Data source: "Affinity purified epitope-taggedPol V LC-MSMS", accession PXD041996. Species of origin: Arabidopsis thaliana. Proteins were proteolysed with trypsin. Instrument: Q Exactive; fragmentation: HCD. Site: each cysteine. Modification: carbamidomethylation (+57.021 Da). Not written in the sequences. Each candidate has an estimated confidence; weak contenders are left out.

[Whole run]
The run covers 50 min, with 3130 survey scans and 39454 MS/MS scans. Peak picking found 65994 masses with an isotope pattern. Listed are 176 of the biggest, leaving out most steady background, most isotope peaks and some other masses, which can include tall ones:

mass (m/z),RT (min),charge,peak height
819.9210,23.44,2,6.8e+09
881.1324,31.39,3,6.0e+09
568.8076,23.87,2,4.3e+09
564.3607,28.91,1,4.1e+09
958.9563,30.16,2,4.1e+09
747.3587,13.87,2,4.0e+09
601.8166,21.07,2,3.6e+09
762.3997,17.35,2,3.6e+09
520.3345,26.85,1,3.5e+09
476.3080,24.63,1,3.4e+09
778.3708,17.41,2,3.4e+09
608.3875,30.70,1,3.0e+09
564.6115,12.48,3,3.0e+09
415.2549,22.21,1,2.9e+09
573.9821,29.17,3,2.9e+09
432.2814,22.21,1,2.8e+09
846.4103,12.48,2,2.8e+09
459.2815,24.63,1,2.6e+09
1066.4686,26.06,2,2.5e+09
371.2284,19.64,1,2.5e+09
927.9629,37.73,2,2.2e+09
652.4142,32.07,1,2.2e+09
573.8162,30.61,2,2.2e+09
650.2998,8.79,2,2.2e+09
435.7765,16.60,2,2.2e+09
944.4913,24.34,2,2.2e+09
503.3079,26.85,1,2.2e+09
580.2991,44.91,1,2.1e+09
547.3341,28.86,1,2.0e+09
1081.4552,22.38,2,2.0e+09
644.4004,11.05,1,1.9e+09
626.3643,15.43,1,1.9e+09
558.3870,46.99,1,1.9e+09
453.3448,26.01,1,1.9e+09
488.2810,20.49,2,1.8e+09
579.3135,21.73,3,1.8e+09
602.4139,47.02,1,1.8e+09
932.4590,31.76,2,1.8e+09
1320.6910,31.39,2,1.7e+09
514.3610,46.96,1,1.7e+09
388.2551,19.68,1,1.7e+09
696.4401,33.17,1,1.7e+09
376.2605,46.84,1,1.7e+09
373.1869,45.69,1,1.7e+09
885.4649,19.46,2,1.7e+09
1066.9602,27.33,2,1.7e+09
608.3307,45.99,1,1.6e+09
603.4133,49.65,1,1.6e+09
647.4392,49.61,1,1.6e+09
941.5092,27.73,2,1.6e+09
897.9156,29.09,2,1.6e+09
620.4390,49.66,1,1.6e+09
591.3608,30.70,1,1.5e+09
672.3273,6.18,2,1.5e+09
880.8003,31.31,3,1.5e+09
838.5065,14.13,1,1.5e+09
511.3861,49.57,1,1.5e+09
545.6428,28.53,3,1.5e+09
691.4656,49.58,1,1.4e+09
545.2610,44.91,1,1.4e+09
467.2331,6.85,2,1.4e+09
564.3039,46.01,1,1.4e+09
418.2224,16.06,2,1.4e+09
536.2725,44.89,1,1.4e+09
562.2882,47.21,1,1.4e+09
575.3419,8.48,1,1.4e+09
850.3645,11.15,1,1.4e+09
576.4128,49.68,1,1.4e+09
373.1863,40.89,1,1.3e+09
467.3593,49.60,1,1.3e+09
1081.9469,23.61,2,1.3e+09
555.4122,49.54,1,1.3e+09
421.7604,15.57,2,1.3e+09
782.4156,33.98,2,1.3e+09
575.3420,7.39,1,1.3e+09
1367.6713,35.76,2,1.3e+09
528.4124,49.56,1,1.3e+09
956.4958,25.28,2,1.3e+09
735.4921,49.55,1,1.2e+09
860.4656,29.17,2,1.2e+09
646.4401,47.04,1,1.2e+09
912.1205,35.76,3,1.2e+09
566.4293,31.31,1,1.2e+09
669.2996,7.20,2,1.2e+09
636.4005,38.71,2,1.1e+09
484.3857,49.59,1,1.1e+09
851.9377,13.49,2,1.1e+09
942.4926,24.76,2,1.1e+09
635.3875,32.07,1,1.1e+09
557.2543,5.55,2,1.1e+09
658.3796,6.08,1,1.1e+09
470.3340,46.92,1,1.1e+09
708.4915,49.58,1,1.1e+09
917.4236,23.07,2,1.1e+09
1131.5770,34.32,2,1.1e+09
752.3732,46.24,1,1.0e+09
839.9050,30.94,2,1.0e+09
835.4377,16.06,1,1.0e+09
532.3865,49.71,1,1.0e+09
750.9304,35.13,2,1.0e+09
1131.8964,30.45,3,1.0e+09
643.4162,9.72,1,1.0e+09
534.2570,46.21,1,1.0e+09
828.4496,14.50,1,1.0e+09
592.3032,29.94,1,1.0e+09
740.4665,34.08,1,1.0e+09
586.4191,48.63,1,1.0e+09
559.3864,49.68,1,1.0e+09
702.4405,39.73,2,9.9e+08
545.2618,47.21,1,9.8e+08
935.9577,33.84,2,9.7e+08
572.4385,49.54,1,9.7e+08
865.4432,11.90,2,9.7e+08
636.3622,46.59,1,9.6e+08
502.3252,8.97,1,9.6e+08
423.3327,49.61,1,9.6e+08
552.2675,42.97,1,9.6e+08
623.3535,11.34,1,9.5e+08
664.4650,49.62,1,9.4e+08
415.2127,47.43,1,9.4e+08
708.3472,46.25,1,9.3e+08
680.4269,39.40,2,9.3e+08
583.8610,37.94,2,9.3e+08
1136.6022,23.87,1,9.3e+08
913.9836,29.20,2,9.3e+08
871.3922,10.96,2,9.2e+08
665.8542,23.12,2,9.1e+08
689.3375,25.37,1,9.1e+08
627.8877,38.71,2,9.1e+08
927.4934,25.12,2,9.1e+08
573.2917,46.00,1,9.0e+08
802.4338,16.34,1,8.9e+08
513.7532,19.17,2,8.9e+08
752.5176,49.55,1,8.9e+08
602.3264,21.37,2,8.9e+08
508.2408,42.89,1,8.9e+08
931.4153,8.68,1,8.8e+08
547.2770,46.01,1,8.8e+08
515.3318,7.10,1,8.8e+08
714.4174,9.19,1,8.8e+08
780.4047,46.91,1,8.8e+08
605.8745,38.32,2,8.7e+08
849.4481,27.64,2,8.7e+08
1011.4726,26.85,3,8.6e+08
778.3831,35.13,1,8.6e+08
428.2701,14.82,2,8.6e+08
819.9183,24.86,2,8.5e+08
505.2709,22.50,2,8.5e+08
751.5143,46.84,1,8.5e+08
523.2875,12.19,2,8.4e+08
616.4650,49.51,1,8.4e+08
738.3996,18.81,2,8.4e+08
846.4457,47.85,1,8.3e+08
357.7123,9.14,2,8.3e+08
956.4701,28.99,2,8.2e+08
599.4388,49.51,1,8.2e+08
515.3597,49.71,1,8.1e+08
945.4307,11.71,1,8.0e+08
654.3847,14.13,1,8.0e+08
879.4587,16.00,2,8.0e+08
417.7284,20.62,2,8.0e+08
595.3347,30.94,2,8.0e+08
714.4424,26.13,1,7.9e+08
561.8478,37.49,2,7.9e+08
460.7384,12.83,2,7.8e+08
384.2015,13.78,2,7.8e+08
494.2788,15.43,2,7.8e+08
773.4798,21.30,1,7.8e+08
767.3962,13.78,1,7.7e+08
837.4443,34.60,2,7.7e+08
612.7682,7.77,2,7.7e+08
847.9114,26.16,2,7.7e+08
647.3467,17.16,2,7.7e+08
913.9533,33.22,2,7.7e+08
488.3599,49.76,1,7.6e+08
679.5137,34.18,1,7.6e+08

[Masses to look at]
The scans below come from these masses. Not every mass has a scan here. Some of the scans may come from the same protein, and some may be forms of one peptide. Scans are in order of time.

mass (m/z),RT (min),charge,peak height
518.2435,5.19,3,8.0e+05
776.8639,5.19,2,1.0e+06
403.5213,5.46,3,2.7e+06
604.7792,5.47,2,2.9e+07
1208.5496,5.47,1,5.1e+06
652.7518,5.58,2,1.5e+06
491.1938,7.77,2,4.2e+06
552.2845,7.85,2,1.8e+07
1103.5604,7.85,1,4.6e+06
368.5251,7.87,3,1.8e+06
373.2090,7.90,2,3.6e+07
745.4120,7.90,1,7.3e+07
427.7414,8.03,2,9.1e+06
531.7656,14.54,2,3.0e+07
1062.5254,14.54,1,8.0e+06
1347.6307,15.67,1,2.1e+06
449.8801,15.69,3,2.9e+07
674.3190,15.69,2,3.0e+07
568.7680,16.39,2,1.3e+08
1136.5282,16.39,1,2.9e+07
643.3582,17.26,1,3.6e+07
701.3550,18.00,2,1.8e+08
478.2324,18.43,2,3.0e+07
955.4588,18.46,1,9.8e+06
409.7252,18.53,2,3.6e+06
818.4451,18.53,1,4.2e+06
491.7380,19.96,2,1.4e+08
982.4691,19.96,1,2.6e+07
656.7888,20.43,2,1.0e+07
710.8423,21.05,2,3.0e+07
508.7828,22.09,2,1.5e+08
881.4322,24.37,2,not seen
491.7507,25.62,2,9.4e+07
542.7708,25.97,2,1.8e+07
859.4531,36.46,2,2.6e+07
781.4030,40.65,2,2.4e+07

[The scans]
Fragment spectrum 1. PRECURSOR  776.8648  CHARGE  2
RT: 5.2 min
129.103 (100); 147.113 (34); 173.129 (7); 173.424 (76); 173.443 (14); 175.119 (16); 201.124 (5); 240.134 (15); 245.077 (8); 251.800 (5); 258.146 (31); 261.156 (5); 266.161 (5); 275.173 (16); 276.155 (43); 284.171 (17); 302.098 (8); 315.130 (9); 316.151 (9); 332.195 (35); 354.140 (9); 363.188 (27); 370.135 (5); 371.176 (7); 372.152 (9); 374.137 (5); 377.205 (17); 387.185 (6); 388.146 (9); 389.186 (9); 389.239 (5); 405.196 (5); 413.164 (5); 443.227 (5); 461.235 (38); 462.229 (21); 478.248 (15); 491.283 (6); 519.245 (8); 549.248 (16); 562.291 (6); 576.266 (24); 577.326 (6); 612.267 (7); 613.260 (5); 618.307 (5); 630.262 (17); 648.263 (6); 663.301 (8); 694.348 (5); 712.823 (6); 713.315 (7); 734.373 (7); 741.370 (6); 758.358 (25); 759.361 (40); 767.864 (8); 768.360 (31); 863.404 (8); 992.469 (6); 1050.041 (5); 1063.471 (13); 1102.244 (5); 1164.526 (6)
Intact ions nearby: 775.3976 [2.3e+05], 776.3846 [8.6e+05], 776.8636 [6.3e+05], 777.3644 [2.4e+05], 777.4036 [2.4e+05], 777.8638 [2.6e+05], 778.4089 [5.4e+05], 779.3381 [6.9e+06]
Peak identities: y1 147.113, y2 276.155, y3 363.188, y4 491.283, y6 734.373, y7 863.404, y8 992.469, y9 1063.471, y10 1164.526, y12²⁺ 712.823, b3 389.186, y1-H2O 129.103, y2-H2O 258.146, b3-H2O 371.176, b3-NH3 372.152, prec-H2O²⁺ 767.864, prec-NH3²⁺ 768.360
Sequence: KMETAEENEKSEK
Estimated confidence: high
Protein: Nucleolar protein 56 (At1g56110, A0A178WNA8)

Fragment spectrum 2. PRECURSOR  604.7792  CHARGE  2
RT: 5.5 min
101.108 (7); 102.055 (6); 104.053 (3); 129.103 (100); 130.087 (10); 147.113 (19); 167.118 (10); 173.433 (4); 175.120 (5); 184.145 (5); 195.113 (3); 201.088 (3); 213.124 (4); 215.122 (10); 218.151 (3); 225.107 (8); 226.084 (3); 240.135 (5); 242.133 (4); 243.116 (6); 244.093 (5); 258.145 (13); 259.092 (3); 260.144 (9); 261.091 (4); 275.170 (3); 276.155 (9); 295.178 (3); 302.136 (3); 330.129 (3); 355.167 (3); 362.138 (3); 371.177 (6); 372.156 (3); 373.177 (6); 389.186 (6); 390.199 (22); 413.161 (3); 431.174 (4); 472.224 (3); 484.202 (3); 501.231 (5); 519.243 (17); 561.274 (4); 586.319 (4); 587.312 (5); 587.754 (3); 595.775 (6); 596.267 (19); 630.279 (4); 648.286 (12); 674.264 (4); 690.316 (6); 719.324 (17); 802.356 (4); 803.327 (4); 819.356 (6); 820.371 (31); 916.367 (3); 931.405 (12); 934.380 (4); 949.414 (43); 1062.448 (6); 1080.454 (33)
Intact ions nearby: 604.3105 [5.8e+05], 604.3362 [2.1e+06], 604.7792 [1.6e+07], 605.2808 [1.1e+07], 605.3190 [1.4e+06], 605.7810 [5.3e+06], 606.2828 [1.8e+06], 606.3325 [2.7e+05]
Against scan 1, the neutral mass is about 344.17 Da lighter. Recurring here: scan 1's b3, y1 and y2. Shifted by that mass: that scan's y6 to 390.199 (y3 here), y7 to 519.243 (y4 here), y8 to 648.286 (y5 here), y10 to 820.371 (y7 here).
Peak identities: y1 147.113, y2 276.155, y3 390.199, y4 519.243, y5 648.286, y6 719.324, y7 820.371, y8 949.414, y9 1080.454, b2 260.144, b3 389.186, b5 561.274, b6 690.316, b7 819.356, b9 1062.448, y1-H2O 129.103, y1-NH3 130.087, y2-H2O 258.145, y3-NH3 373.177, y4-H2O 501.231, y5-H2O 630.279, y7-H2O 802.356, y8-H2O 931.405, b2-H2O 242.133, b2-NH3 243.116, b3-H2O 371.177, b3-NH3 372.156, b4-H2O 472.224, b8-NH3 916.367, a1 101.108, prec-H2O²⁺ 595.775, prec-NH3²⁺ 596.267, AE internal 201.088, EN-H2O internal 226.084, EN internal 244.093, EE internal 259.092, ME internal 261.091, ETA internal 302.136, AEE internal 330.129, MET internal 362.138, imm(E) 102.055, imm(M) 104.053
Sequence: KMETAEENEK
Estimated confidence: high
Protein: Nucleolar protein 56 (At1g56110, A0A178WNA8)

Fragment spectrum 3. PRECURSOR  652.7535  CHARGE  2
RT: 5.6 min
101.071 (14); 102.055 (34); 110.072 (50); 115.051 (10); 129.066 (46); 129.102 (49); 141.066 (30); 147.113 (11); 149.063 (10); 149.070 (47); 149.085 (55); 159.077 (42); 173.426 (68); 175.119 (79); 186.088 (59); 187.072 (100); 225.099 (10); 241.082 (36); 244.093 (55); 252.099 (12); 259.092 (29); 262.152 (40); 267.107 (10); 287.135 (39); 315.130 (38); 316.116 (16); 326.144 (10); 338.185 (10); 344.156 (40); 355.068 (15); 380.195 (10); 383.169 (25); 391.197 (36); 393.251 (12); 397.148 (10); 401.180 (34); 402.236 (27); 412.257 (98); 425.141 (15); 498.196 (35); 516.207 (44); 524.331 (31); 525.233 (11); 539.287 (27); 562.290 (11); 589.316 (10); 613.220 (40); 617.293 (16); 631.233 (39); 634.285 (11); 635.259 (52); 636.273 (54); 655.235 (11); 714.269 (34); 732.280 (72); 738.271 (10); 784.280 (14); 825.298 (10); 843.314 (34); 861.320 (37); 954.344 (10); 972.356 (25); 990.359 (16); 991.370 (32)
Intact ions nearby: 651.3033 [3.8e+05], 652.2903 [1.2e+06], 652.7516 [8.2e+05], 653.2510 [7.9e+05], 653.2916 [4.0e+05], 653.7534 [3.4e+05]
Peak identities: y3 344.156, y4 401.180, y5 516.207, y6 631.233, y6²⁺ 316.116, y7 732.280, y8 861.320, y9 990.359, b2 129.066, b3 186.088, b4 315.130, y1-H2O 102.055, y3-H2O 326.144, y4-H2O 383.169, y5-H2O 498.196, y6-H2O 613.220, y7-H2O 714.269, y8-H2O 843.314, y9-H2O 972.356, a2 101.071, a4 287.135, GGE internal 244.093, DGHS internal 397.148, DDGH internal 425.141, imm(H) 110.072
Sequence: AGGEEETDDGHST
Estimated confidence: fairly high
Protein: Nucleolar protein 56 (At1g56110, A0A178WNA8)

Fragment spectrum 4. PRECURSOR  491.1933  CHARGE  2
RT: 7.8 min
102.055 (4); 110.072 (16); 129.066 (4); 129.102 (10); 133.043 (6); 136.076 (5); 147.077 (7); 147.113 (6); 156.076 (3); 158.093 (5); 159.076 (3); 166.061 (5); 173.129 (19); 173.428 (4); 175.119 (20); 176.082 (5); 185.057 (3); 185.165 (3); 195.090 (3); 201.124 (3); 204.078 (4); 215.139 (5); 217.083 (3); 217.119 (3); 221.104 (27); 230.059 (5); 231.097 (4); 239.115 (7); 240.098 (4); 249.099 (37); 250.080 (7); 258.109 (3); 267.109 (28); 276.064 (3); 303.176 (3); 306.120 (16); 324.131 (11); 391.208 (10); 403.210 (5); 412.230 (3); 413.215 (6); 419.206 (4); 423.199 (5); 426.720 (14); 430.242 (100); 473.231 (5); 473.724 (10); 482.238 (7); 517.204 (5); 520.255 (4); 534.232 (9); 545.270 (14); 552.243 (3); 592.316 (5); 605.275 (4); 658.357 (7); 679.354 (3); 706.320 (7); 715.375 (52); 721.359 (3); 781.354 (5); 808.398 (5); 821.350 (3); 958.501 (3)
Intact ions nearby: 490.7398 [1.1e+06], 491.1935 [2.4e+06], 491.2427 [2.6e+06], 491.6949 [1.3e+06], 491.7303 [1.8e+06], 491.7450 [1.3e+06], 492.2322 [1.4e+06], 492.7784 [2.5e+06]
Peak identities: y1 175.119, y3 403.210, y5 605.275, y6 706.320, y7 821.350, b2 276.064, y1-NH3 158.093, a1 133.043
Sequence: CDTDSPMR
Estimated confidence: medium
Protein: Small ribosomal subunit protein uS2z (RPSaA, Q08682), if the peptide is right

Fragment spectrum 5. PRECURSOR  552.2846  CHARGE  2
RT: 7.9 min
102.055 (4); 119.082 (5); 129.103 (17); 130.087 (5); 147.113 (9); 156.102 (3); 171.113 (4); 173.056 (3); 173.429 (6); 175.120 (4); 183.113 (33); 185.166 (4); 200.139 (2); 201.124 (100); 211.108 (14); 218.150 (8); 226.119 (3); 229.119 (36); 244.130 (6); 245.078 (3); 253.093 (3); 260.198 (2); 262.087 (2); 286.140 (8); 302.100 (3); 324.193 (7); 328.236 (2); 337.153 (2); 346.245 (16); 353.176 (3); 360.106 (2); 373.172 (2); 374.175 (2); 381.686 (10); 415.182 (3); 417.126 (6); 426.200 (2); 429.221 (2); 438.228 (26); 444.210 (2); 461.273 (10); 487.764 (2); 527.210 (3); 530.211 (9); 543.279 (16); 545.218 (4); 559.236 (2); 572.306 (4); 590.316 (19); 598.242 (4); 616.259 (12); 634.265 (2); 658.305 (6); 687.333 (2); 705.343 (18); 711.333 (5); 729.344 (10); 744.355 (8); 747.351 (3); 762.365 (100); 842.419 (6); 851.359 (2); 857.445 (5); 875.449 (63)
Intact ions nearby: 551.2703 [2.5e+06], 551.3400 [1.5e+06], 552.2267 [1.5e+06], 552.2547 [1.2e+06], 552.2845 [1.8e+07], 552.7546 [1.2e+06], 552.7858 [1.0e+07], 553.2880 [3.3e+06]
Peak identities: y1 147.113, y2 218.150, y3 346.245, y4 461.273, y5 590.316, y6 705.343, y6²⁺ 353.176, y7 762.365, y7²⁺ 381.686, y8 875.449, y8²⁺ 438.228, y9²⁺ 487.764, b2 229.119, y1-H2O 129.103, y1-NH3 130.087, y2-H2O 200.139, y3-H2O 328.236, y5-H2O 572.306, y6-H2O 687.333, y7-H2O 744.355, y7-NH3²⁺ 373.172, y8-H2O 857.445, y8-H2O²⁺ 429.221, b2-H2O 211.108, b3-H2O 324.193, a1 102.055, a2 201.124, prec-H2O²⁺ 543.279, LG internal 171.113, GD internal 173.056, DK internal 244.130, DE internal 245.078, LGD internal 286.140, GDE internal 302.100, DED internal 360.106, LGDE internal 415.182, GDED internal 417.126, EDKA internal 444.210
Sequence: EVLGDEDKAK
Estimated confidence: high
Protein: Nucleolar protein 56 (At1g56110, A0A178WNA8)

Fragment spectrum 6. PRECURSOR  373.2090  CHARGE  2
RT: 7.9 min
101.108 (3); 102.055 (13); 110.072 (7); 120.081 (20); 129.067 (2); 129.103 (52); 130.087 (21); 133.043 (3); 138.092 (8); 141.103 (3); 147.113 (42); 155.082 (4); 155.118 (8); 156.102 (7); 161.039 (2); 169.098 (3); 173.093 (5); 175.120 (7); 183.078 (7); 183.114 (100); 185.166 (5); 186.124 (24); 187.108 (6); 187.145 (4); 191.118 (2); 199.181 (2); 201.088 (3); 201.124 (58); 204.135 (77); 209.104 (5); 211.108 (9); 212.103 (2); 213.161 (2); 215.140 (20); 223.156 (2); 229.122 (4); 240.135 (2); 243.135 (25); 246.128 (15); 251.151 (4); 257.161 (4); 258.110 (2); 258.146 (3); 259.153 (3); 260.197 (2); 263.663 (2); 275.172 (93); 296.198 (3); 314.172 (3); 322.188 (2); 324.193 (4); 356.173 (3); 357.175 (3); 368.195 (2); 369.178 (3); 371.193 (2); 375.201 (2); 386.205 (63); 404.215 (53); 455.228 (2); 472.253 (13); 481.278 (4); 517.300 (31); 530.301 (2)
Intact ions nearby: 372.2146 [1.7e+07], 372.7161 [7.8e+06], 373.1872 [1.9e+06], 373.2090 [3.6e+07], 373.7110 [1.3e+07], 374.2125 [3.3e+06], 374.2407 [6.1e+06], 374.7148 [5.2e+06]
Peak identities: y1 147.113, y2 204.135, y3 275.172, y4 404.215, y5 517.300, y5²⁺ 259.153, b2 229.122, y1-H2O 129.103, y1-NH3 130.087, y2-H2O 186.124, y2-NH3 187.108, y3-H2O 257.161, y3-NH3 258.146, y4-H2O 386.205, b2-H2O 211.108, b3-H2O 324.193, a1 102.055, a2 201.124, AG internal 129.067, EA-CO internal 173.093, EA-H2O internal 183.078, VI-CO internal 185.166, EA internal 201.088, VI internal 213.161, IE-CO internal 215.140, IE internal 243.135, EAG internal 258.110, IEA internal 314.172, IEAG internal 371.193, imm(K) 101.108
Sequence: EVIEAGK
Estimated confidence: high
Protein: Nucleolar protein 56 (At1g56110, A0A178WNA8)

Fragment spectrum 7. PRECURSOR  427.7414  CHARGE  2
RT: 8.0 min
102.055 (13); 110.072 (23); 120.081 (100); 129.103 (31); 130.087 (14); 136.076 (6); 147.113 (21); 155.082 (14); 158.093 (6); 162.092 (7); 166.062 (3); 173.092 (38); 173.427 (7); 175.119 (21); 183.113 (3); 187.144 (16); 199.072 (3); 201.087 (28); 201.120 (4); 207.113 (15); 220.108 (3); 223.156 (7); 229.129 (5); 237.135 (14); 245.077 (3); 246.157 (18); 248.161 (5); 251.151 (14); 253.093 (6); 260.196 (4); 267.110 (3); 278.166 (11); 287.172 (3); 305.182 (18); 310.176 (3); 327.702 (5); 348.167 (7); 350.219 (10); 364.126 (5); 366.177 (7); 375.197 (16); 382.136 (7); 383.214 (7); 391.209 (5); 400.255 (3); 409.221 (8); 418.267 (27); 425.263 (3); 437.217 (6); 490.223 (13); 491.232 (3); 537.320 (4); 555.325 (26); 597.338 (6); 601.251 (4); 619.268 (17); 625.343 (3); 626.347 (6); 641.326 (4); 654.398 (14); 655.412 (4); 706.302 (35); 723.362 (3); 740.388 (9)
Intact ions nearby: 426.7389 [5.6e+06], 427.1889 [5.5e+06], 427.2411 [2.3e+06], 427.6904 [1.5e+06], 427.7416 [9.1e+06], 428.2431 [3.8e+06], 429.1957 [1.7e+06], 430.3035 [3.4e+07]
Peak identities: y1 147.113, y2 248.161, y3 305.182, y4 418.267, y5 555.325, y5²⁺ 278.166, y6 654.398, y6²⁺ 327.702, b2 201.087, b4 437.217, y1-H2O 129.103, y1-NH3 130.087, y3-H2O 287.172, y4-H2O 400.255, y5-H2O 537.320, y7-H2O²⁺ 383.214, a2 173.092, a4 409.221, EVH-H2O internal 348.167, VHL internal 350.219, EVH internal 366.177, imm(E) 102.055, imm(H) 110.072
Sequence: AEVHLGTK
Estimated confidence: high
Protein: Small ribosomal subunit protein uS2z (RPSaA, Q08682)

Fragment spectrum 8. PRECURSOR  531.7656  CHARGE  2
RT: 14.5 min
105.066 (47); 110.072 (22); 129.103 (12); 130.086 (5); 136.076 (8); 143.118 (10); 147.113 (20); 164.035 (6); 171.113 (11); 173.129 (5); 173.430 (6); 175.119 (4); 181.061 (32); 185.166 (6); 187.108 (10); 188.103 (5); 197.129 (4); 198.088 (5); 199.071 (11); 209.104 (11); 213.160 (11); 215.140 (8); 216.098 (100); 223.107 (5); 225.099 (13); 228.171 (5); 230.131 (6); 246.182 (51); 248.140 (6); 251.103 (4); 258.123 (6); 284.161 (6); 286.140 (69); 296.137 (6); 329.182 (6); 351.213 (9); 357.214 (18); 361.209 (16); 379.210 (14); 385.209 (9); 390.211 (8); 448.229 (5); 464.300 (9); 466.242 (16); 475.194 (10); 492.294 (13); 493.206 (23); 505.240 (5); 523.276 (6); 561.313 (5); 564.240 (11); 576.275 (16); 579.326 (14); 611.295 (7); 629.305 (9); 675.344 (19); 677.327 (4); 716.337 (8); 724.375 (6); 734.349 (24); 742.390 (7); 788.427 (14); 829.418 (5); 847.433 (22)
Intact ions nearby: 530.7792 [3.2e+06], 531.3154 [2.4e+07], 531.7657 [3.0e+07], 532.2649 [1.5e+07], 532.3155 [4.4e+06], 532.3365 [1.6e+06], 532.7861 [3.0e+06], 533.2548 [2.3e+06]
Peak identities: y4 493.206, y5 564.240, y6 677.327, y7 734.349, y8 847.433, b2 216.098, b3 329.182, y2-H2O 251.103, y4-H2O 475.194, y7-H2O 716.337, y8-H2O 829.418, b2-H2O 198.088, b2-NH3 199.071, a2 188.103, AHS internal 296.137, GLAH internal 379.210, imm(H) 110.072, imm(Y) 136.076
Sequence: SQLGLAHSYS
Estimated confidence: high
Protein: Nucleolar protein 56 (At1g56110, A0A178WNA8)

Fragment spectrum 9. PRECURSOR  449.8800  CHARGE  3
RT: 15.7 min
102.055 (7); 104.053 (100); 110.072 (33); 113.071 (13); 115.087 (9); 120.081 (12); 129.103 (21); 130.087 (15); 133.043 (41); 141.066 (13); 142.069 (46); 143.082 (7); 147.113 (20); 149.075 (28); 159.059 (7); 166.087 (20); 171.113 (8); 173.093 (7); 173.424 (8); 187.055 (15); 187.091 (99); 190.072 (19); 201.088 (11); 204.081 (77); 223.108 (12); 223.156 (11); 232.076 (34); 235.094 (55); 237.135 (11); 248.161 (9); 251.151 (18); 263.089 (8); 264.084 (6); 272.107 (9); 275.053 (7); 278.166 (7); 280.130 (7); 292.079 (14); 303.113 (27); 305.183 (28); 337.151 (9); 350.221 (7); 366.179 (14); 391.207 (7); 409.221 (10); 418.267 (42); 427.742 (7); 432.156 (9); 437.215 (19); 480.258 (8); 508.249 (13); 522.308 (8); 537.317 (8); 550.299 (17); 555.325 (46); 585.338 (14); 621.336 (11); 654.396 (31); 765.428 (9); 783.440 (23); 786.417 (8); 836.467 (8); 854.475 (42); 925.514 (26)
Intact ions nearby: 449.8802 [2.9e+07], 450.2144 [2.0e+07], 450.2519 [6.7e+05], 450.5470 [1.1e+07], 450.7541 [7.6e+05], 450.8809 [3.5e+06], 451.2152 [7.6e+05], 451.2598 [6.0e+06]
Against scan 7, the neutral mass is about 493.15 Da heavier. The peaks in common include scan 7's y1, y2, y3, y4, y5, y5²⁺ and y6.
Peak identities: y1 147.113, y2 248.161, y3 305.183, y4 418.267, y5 555.325, y5²⁺ 278.166, y6 654.396, y7 783.440, y8 854.475, y8²⁺ 427.742, y9 925.514, b2 263.089, y1-H2O 129.103, y1-NH3 130.087, y5-H2O 537.317, y7-H2O 765.428, y8-H2O 836.467, a2 235.094, CAA internal 303.113, VHL internal 350.221, EVH internal 366.179, HLGT internal 409.221, CAAE internal 432.156, AEVH internal 437.215, imm(E) 102.055, imm(M) 104.053, imm(H) 110.072, imm(C(cam)) 133.043
Sequence: MMCAAEVHLGTK
Estimated confidence: high
Protein: Small ribosomal subunit protein uS2z (RPSaA, Q08682)

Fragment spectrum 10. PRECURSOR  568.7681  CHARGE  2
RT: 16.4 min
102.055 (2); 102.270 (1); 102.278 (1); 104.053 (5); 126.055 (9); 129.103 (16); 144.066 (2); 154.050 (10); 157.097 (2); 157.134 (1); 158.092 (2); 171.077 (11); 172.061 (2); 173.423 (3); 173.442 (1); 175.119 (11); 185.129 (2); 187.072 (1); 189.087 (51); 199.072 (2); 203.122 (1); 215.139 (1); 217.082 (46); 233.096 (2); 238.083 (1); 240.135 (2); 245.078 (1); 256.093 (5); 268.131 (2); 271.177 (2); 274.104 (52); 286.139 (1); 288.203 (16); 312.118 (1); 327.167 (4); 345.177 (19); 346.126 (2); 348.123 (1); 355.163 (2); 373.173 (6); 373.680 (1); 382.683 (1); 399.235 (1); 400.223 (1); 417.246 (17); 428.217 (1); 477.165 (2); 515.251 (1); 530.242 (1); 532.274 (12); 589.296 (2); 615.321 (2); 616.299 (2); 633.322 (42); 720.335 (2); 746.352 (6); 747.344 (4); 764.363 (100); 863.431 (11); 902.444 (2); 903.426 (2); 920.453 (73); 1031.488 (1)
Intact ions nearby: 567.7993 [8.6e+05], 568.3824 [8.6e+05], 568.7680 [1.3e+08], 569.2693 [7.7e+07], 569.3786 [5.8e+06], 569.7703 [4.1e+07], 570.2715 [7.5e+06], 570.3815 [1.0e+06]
Peak identities: y1 175.119, y2 288.203, y3 417.246, y4 532.274, y5 633.322, y6 764.363, y6²⁺ 382.683, y7 863.431, y8 920.453, b2 217.082, b3 274.104, b4 373.173, y1-NH3 158.092, y2-NH3 271.177, y3-H2O 399.235, y3-NH3 400.223, y4-NH3 515.251, y5-NH3 616.299, y6-H2O 746.352, y6-H2O²⁺ 373.680, y8-H2O 902.444, y8-NH3 903.426, y9-H2O 1031.488, b2-H2O 199.072, b3-H2O 256.093, b4-H2O 355.163, a2 189.087, a4 345.177, GV-CO internal 129.103, GV internal 157.097, EG internal 187.072, MT internal 233.096, DE internal 245.078, EGV-H2O internal 268.131, EGV internal 286.139, TDE internal 346.126, MTD internal 348.123, MTDE internal 477.165, imm(E) 102.055, imm(M) 104.053
Sequence: SEGVMTDELR
Estimated confidence: high
Protein: Nucleolar protein 56 (At1g56110, A0A178WNA8)

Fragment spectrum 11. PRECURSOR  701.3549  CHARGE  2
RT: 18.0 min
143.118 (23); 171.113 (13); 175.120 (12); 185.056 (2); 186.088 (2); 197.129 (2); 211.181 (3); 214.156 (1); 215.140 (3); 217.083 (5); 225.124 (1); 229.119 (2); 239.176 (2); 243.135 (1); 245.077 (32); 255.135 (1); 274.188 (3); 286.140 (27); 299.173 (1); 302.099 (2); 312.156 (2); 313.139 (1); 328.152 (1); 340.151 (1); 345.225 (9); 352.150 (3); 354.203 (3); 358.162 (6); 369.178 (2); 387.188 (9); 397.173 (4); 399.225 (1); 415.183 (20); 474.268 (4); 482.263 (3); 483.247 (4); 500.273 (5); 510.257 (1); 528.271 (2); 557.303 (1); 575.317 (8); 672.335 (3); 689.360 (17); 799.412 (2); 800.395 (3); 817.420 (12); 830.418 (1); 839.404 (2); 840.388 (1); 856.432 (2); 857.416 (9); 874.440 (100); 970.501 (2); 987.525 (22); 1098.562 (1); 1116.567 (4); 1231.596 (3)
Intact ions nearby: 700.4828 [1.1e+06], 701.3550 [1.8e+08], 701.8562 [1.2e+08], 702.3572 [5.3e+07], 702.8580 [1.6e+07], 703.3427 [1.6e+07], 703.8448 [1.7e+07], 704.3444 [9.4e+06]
Peak identities: y1 175.120, y2 274.188, y3 345.225, y4 474.268, y5 575.317, y6 689.360, y7 817.420, y8 874.440, y9 987.525, y10 1116.567, y11 1231.596, b2 171.113, b3 286.140, b4 415.183, b5 528.271, y5-H2O 557.303, y6-NH3 672.335, y7-H2O 799.412, y7-NH3 800.395, y8-H2O 856.432, y8-NH3 857.416, y9-NH3 970.501, y10-H2O 1098.562, b4-H2O 397.173, b5-H2O 510.257, a2 143.118, a4 387.188, a5 500.273, GQ internal 186.088, EI-CO internal 215.140, DE-CO internal 217.083, EI-H2O internal 225.124, LD internal 229.119, EI internal 243.135, DE internal 245.077, IGQ internal 299.173, LDE-H2O internal 340.151, LDE internal 358.162
Sequence: GLDEIGQNTEAVR
Estimated confidence: high
Protein: Nucleolar protein 56 (At1g56110, A0A178WNA8)

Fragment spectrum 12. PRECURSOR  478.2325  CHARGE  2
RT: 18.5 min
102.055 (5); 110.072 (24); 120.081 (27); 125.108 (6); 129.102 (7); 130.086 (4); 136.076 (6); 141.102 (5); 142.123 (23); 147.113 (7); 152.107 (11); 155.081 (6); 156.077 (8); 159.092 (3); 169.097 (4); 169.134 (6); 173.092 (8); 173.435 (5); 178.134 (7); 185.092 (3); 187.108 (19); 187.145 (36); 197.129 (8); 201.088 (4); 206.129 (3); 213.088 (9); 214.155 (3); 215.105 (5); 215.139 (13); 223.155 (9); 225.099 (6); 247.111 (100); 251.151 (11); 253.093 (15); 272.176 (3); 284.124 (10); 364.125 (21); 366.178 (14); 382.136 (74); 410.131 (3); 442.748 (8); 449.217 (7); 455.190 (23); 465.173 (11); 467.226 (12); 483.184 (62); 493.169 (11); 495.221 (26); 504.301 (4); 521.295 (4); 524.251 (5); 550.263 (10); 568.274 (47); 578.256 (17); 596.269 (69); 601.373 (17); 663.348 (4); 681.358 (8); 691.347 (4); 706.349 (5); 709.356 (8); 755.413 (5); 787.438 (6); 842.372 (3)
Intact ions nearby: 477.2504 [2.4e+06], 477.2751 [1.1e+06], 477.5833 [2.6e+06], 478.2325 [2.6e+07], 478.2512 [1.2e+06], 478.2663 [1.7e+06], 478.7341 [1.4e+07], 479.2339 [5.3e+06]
Peak identities: y2 247.111, y7 842.372, b2 215.139, b5 596.269, b6 709.356, b2-H2O 197.129, b5-H2O 578.256, b6-H2O 691.347, a2 187.145, a5 568.274, a6 681.358, EDH-H2O internal 364.125, DHI internal 366.178, EDH internal 382.136, TEDH internal 483.184, EDHI internal 495.221, imm(E) 102.055, imm(H) 110.072
Sequence: LTEDHIPM
Estimated confidence: fairly high
Protein: Nucleolar protein 56 (At1g56110, A0A178WNA8)

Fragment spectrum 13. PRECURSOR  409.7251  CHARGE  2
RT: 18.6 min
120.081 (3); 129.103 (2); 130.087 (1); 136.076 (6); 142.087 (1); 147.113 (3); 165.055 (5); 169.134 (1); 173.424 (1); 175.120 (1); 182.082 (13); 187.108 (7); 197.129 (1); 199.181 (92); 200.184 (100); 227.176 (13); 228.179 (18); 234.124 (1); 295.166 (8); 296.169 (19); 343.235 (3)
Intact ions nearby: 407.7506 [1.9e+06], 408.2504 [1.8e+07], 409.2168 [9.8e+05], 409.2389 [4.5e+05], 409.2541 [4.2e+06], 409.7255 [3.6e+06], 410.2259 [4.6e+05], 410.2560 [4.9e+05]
Peak identities: y1 147.113, y3 343.235, y1-H2O 129.103, y1-NH3 130.087, a2 187.108, imm(F) 120.081
Sequence: DVNFPVK
Estimated confidence: fairly high
Protein: hypothetical protein (At2g02880, A0A178W3J4)

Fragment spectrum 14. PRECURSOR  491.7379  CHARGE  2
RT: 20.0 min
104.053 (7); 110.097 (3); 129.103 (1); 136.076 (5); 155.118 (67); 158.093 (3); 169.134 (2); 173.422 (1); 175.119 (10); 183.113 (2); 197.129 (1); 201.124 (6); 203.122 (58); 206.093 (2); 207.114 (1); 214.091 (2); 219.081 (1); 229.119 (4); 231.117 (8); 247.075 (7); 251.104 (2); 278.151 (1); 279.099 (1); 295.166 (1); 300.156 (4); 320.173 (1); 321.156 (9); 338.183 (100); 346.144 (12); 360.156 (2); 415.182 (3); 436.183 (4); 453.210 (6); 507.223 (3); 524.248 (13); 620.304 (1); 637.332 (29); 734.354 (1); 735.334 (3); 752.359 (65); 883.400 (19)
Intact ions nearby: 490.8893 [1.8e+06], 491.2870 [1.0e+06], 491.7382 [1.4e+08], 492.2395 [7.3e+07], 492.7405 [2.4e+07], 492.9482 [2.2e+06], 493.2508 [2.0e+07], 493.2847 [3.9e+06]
Peak identities: y1 175.119, y2 338.183, y3 453.210, y4 524.248, y5 637.332, y6 752.359, y7 883.400, b2 231.117, b3 346.144, y1-NH3 158.093, y2-H2O 320.173, y2-NH3 321.156, y3-NH3 436.183, y4-NH3 507.223, y5-NH3 620.304, y6-H2O 734.354, y6-NH3 735.334, a2 203.122, DL-CO internal 201.124, MD-CO internal 219.081, DL internal 229.119, MD internal 247.075, DY-CO internal 251.104, DY internal 279.099, DLA internal 300.156, DLAD internal 415.182, imm(M) 104.053, imm(Y) 136.076
Sequence: VMDLADYR
Estimated confidence: high
Protein: Nucleolar protein 56 (At1g56110, A0A178WNA8)

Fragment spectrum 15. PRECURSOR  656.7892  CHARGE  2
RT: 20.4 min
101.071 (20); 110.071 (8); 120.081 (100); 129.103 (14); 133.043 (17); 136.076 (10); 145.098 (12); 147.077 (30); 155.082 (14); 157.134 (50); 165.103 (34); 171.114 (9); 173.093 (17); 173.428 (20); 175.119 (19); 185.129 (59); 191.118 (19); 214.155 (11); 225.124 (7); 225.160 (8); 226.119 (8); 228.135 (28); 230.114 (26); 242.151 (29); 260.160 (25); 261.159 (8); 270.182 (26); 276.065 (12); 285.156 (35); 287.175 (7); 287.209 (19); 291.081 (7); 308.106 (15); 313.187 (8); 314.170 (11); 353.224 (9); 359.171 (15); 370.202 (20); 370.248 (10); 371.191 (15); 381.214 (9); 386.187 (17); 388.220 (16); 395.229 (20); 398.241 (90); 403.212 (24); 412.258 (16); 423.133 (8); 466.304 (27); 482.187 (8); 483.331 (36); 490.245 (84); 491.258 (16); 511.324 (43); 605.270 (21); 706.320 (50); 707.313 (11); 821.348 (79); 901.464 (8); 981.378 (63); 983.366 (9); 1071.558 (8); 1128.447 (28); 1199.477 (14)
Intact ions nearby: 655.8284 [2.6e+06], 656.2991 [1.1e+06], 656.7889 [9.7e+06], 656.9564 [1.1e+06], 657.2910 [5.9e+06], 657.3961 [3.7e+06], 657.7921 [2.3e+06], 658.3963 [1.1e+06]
Peak identities: y1 175.119, y3 403.212, y4 490.245, y5 605.270, y6 706.320, y7 821.348, y8 981.378, y9 1128.447, y10 1199.477, b2 185.129, y3-NH3 386.187, y8-H2O²⁺ 482.187, a2 157.134, CD internal 276.065, FC internal 308.106, FCD internal 423.133, imm(F) 120.081, imm(C(cam)) 133.043
Sequence: IAFCDTDSPMR
Estimated confidence: high
Protein: Small ribosomal subunit protein uS2z (RPSaA, Q08682)

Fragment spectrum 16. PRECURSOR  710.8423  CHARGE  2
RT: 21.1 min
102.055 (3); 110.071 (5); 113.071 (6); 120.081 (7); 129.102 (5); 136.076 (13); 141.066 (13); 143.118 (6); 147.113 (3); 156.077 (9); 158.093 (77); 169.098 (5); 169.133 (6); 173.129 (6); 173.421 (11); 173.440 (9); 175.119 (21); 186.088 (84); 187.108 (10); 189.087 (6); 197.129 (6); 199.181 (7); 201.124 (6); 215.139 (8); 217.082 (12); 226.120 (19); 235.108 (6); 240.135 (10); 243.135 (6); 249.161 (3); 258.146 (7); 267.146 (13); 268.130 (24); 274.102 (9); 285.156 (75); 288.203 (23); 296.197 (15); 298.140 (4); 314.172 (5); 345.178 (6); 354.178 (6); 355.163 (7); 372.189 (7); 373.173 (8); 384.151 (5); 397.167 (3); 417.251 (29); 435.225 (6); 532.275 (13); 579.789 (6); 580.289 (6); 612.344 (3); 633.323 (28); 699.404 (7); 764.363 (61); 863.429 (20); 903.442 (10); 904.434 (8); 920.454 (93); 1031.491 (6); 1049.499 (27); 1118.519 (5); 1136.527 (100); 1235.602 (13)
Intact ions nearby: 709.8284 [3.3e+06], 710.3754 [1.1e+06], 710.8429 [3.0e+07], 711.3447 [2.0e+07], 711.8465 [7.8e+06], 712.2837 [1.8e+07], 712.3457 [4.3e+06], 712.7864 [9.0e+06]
Compared with scan 10, this peptide measures about 284.15 Da heavier. The peaks in common include that scan's y1, y2, y3, y4, y5, y6, y7 and y8.
Peak identities: y1 175.119, y2 288.203, y3 417.251, y4 532.275, y5 633.323, y6 764.363, y7 863.429, y8 920.454, y9 1049.499, y10 1136.527, y11 1235.602, b2 186.088, b3 285.156, b4 372.189, y9-H2O 1031.491, y10-H2O 1118.519, b3-H2O 267.146, b3-NH3 268.130, b4-H2O 354.178, b4-NH3 355.163, a2 158.093, VS-H2O internal 169.098, VS internal 187.108, SE-CO internal 189.087, EL-CO internal 215.139, SE internal 217.082, AVS-H2O internal 240.135, EL internal 243.135, AVS internal 258.146, SEG internal 274.102, VSEG internal 373.173, imm(E) 102.055
Sequence: NAVSEGVMTDELR
Estimated confidence: high
Protein: Nucleolar protein 56 (At1g56110, A0A178WNA8)

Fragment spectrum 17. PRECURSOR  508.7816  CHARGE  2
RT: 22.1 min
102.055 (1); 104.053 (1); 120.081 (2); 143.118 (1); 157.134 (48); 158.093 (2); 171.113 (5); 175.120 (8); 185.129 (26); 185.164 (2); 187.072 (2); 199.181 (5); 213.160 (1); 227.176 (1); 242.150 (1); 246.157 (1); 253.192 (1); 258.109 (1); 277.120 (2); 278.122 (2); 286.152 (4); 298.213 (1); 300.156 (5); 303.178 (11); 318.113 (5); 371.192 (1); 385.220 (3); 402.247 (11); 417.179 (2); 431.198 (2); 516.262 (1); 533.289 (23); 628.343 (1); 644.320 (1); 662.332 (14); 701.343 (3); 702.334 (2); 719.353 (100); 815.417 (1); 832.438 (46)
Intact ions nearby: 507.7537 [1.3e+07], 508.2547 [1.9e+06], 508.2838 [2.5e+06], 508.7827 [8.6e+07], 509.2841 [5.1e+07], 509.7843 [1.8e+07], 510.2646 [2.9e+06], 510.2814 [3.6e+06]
Peak identities: y1 175.120, y2 246.157, y3 303.178, y4 402.247, y5 533.289, y6 662.332, y7 719.353, y8 832.438, b2 185.129, b3 298.213, y1-NH3 158.093, y3-NH3 286.152, y4-NH3 385.220, y5-NH3 516.262, y6-H2O 644.320, y7-H2O 701.343, y7-NH3 702.334, y8-NH3 815.417, a2 157.134, IG-CO internal 143.118, IG internal 171.113, GE internal 187.072, LI-CO internal 199.181, LI internal 227.176, IGE internal 300.156, GEM internal 318.113, GEMV internal 417.179, IGEM internal 431.198, imm(E) 102.055, imm(M) 104.053
Sequence: ALIGEMVGAR
Estimated confidence: high
Protein: Nucleolar protein 56 (At1g56110, A0A178WNA8)

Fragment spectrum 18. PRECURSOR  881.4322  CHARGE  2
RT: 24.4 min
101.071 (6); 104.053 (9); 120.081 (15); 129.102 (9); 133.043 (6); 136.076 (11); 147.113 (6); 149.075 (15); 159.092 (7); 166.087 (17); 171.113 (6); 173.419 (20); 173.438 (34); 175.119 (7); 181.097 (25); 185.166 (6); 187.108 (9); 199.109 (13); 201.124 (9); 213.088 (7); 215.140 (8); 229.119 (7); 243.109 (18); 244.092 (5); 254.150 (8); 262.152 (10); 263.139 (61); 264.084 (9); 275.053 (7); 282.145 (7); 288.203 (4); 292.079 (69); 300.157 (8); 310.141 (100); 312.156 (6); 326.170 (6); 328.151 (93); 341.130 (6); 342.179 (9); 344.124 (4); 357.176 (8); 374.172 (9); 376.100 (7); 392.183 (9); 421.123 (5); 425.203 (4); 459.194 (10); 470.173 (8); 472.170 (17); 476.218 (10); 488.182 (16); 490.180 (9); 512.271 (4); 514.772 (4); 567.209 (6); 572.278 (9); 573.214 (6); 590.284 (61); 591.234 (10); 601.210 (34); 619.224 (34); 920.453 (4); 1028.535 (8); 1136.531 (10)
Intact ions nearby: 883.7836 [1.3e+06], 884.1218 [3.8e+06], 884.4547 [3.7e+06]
Peak identities: none
Sequence: unknown

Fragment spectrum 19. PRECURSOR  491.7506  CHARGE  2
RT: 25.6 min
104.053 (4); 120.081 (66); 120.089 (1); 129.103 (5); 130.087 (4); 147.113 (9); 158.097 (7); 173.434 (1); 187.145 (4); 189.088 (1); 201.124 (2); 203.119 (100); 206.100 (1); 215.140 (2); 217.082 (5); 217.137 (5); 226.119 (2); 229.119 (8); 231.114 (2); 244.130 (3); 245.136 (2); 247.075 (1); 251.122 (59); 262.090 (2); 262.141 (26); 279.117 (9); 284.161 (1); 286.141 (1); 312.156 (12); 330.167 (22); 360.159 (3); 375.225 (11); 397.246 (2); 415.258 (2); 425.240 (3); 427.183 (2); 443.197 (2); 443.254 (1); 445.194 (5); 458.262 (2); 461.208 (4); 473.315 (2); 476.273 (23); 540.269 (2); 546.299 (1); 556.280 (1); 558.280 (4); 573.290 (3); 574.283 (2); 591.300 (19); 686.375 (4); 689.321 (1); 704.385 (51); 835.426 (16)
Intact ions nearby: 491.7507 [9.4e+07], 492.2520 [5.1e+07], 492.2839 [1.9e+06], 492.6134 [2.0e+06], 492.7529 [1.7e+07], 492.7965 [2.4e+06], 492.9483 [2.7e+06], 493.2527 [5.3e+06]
Peak identities: y1 147.113, y2 262.141, y3 375.225, y4 476.273, y5 591.300, y6 704.385, y7 835.426, b2 279.117, y1-H2O 129.103, y1-NH3 130.087, y2-H2O 244.130, y4-H2O 458.262, y5-H2O 573.290, y6-H2O 686.375, a2 251.122, TL-CO internal 187.145, DT-CO internal 189.088, LD-CO internal 201.124, TL internal 215.140, DT internal 217.082, LD internal 229.119, LDT-H2O internal 312.156, LDT internal 330.167, MLD internal 360.159, LDTL internal 443.254, DTLD internal 445.194, MLDT internal 461.208, imm(M) 104.053, imm(F) 120.081
Sequence: FMLDTLDK
Estimated confidence: high
Protein: Nucleolar protein 56 (At1g56110, A0A178WNA8)

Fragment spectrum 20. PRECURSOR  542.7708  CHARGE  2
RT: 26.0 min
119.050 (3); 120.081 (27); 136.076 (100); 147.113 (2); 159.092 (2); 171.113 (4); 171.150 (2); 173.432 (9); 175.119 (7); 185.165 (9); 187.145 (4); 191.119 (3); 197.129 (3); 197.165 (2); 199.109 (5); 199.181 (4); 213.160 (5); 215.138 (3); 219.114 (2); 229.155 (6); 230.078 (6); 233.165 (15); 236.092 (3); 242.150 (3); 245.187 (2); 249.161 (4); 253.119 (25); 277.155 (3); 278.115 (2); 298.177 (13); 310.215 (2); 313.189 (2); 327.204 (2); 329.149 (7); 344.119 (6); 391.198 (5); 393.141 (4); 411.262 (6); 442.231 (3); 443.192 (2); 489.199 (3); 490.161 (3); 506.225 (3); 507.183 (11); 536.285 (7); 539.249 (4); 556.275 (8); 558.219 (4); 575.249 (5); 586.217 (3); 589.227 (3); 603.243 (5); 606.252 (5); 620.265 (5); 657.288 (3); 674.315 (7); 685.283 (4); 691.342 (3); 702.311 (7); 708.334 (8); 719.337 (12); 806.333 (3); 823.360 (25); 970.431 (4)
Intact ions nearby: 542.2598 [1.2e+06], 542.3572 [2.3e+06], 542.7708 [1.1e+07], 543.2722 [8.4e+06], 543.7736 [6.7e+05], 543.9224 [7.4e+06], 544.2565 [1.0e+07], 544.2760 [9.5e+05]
Peak identities: y2 253.119, b2 213.160, b3 327.204, b4 442.231, b5 556.275, b6 719.337, b5-NH3 539.249, b6-NH3 702.311, a2 185.165, a6 691.342, VND internal 329.149, NDN internal 344.119, NYL internal 391.198, DNY internal 393.141, VNDN internal 443.192, DNYL internal 506.225, NDNY internal 507.183, imm(Y) 136.076
Sequence: IVNDNYLYA
Estimated confidence: high
Protein: Nucleolar protein 56 (At1g56110, A0A178WNA8)

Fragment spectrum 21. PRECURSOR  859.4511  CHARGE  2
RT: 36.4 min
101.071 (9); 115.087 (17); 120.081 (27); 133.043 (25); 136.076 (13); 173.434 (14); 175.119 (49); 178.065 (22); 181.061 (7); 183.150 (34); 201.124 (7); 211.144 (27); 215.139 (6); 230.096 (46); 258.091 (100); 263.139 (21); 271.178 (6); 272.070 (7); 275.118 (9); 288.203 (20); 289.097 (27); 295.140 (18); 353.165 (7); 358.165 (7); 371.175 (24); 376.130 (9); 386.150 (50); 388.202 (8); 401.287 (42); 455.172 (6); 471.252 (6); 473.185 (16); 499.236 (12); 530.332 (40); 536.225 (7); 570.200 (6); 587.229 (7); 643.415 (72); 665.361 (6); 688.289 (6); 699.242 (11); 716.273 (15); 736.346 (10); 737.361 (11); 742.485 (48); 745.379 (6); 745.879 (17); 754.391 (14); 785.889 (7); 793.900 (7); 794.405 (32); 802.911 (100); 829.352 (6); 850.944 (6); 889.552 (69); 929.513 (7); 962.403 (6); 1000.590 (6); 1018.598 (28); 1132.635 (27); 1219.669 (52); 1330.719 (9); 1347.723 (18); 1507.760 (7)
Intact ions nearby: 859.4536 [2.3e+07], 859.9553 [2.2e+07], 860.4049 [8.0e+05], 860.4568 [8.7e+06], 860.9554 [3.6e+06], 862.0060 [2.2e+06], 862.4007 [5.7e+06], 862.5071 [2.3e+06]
Peak identities: y1 175.119, y2 288.203, y3 401.287, y4 530.332, y5 643.415, y6 742.485, y7 889.552, y8 1018.598, y9 1132.635, y10 1219.669, y11 1347.723, y12 1507.760, y12²⁺ 754.391, y13²⁺ 802.911, b2 211.144, b3 371.175, b4 499.236, b7 829.352, y2-NH3 271.178, y8-H2O 1000.590, y11-H2O²⁺ 665.361, y12-H2O²⁺ 745.379, y13-H2O²⁺ 793.900, b3-H2O 353.165, a2 183.150, prec-NH3²⁺ 850.944, PC-CO internal 230.096, PC internal 258.091, CQ internal 289.097, CQS internal 376.130, PCQ internal 386.150, PCQS internal 473.185, PCQSN internal 587.229, PCQSNE internal 716.273, imm(Q) 101.071, imm(F) 120.081, imm(C(cam)) 133.043
Sequence: IPCQSNEFVLELLR
Estimated confidence: high
Protein: Nucleolar protein 56 (At1g56110, A0A178WNA8)

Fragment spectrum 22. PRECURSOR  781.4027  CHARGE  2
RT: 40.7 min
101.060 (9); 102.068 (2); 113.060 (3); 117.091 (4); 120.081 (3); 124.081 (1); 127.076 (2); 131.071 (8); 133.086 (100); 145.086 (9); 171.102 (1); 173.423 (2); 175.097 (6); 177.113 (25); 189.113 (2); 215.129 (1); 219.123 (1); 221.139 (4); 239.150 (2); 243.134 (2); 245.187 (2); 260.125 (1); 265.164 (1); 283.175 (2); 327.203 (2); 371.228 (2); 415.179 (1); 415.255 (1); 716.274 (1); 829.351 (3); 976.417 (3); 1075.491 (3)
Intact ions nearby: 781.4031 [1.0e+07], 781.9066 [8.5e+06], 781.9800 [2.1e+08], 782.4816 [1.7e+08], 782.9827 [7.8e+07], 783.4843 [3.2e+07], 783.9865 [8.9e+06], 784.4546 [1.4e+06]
Peak identities: y2 245.187, b7 829.351, b8 976.417, b9 1075.491, imm(F) 120.081
Sequence: IPCQSNEFVLELL
Estimated confidence: fairly high
Protein: Nucleolar protein 56 (At1g56110, A0A178WNA8)

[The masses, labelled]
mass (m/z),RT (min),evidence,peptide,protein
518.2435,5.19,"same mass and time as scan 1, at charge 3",KMETAEENEKSEK,Nucleolar protein 56 (A0A178WNA8)
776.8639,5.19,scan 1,KMETAEENEKSEK,Nucleolar protein 56 (A0A178WNA8)
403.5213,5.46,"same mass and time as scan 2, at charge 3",KMETAEENEK,Nucleolar protein 56 (A0A178WNA8)
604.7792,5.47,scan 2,KMETAEENEK,Nucleolar protein 56 (A0A178WNA8)
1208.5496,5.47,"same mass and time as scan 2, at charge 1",KMETAEENEK,Nucleolar protein 56 (A0A178WNA8)
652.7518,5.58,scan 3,AGGEEETDDGHST,Nucleolar protein 56 (A0A178WNA8)
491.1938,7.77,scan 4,CDTDSPMR (uncertain),"RPSaA, if the peptide is right"
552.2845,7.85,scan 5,EVLGDEDKAK,Nucleolar protein 56 (A0A178WNA8)
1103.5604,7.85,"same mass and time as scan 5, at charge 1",EVLGDEDKAK,Nucleolar protein 56 (A0A178WNA8)
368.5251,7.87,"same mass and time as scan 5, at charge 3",EVLGDEDKAK,Nucleolar protein 56 (A0A178WNA8)
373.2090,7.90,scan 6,EVIEAGK,Nucleolar protein 56 (A0A178WNA8)
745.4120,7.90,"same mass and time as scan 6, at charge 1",EVIEAGK,Nucleolar protein 56 (A0A178WNA8)
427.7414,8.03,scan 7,AEVHLGTK,RPSaA
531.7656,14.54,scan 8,SQLGLAHSYS,Nucleolar protein 56 (A0A178WNA8)
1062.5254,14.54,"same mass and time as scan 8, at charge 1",SQLGLAHSYS,Nucleolar protein 56 (A0A178WNA8)
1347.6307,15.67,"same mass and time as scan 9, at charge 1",MMCAAEVHLGTK,RPSaA
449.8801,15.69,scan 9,MMCAAEVHLGTK,RPSaA
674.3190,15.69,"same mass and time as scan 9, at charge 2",MMCAAEVHLGTK,RPSaA
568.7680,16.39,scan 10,SEGVMTDELR,Nucleolar protein 56 (A0A178WNA8)
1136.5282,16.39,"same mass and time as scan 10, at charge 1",SEGVMTDELR,Nucleolar protein 56 (A0A178WNA8)
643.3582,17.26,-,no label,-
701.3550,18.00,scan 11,GLDEIGQNTEAVR,Nucleolar protein 56 (A0A178WNA8)
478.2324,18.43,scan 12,LTEDHIPM,Nucleolar protein 56 (A0A178WNA8)
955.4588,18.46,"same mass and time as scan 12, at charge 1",LTEDHIPM,Nucleolar protein 56 (A0A178WNA8)
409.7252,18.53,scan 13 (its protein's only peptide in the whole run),DVNFPVK,hypothetical protein (A0A178W3J4) (rests on one peptide)
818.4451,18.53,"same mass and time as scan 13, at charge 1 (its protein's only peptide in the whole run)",DVNFPVK,hypothetical protein (A0A178W3J4) (rests on one peptide)
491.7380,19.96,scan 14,VMDLADYR,Nucleolar protein 56 (A0A178WNA8)
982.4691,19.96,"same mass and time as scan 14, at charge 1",VMDLADYR,Nucleolar protein 56 (A0A178WNA8)
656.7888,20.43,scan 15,IAFCDTDSPMR,RPSaA
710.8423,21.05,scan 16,NAVSEGVMTDELR,Nucleolar protein 56 (A0A178WNA8)
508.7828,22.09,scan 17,ALIGEMVGAR,Nucleolar protein 56 (A0A178WNA8)
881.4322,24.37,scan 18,no label,-
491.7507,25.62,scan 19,FMLDTLDK,Nucleolar protein 56 (A0A178WNA8)
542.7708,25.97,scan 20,IVNDNYLYA,Nucleolar protein 56 (A0A178WNA8)
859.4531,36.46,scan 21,IPCQSNEFVLELLR,Nucleolar protein 56 (A0A178WNA8)
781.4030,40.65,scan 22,IPCQSNEFVLELL,Nucleolar protein 56 (A0A178WNA8)

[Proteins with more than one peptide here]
- Scans 1, 2, 3, 5, 6, 8, 10, 11, 12, 14, 16, 17, 19, 20, 21 and 22: 16 peptides of Nucleolar protein 56 (At1g56110, A0A178WNA8). These scans cover residues 20-32, 64-76, 113-126, 147-156, 176-183, 206-214, 226-233, 236-252, 274-281, 301-310, 479-491 and 499-511 of its 522 residues.
- Scans 7, 9 and 15: 3 peptides of Small ribosomal subunit protein uS2z (RPSaA, Q08682). These scans cover residues 21-32 and 149-159 of its 298 residues. Scan 4 may belong here too.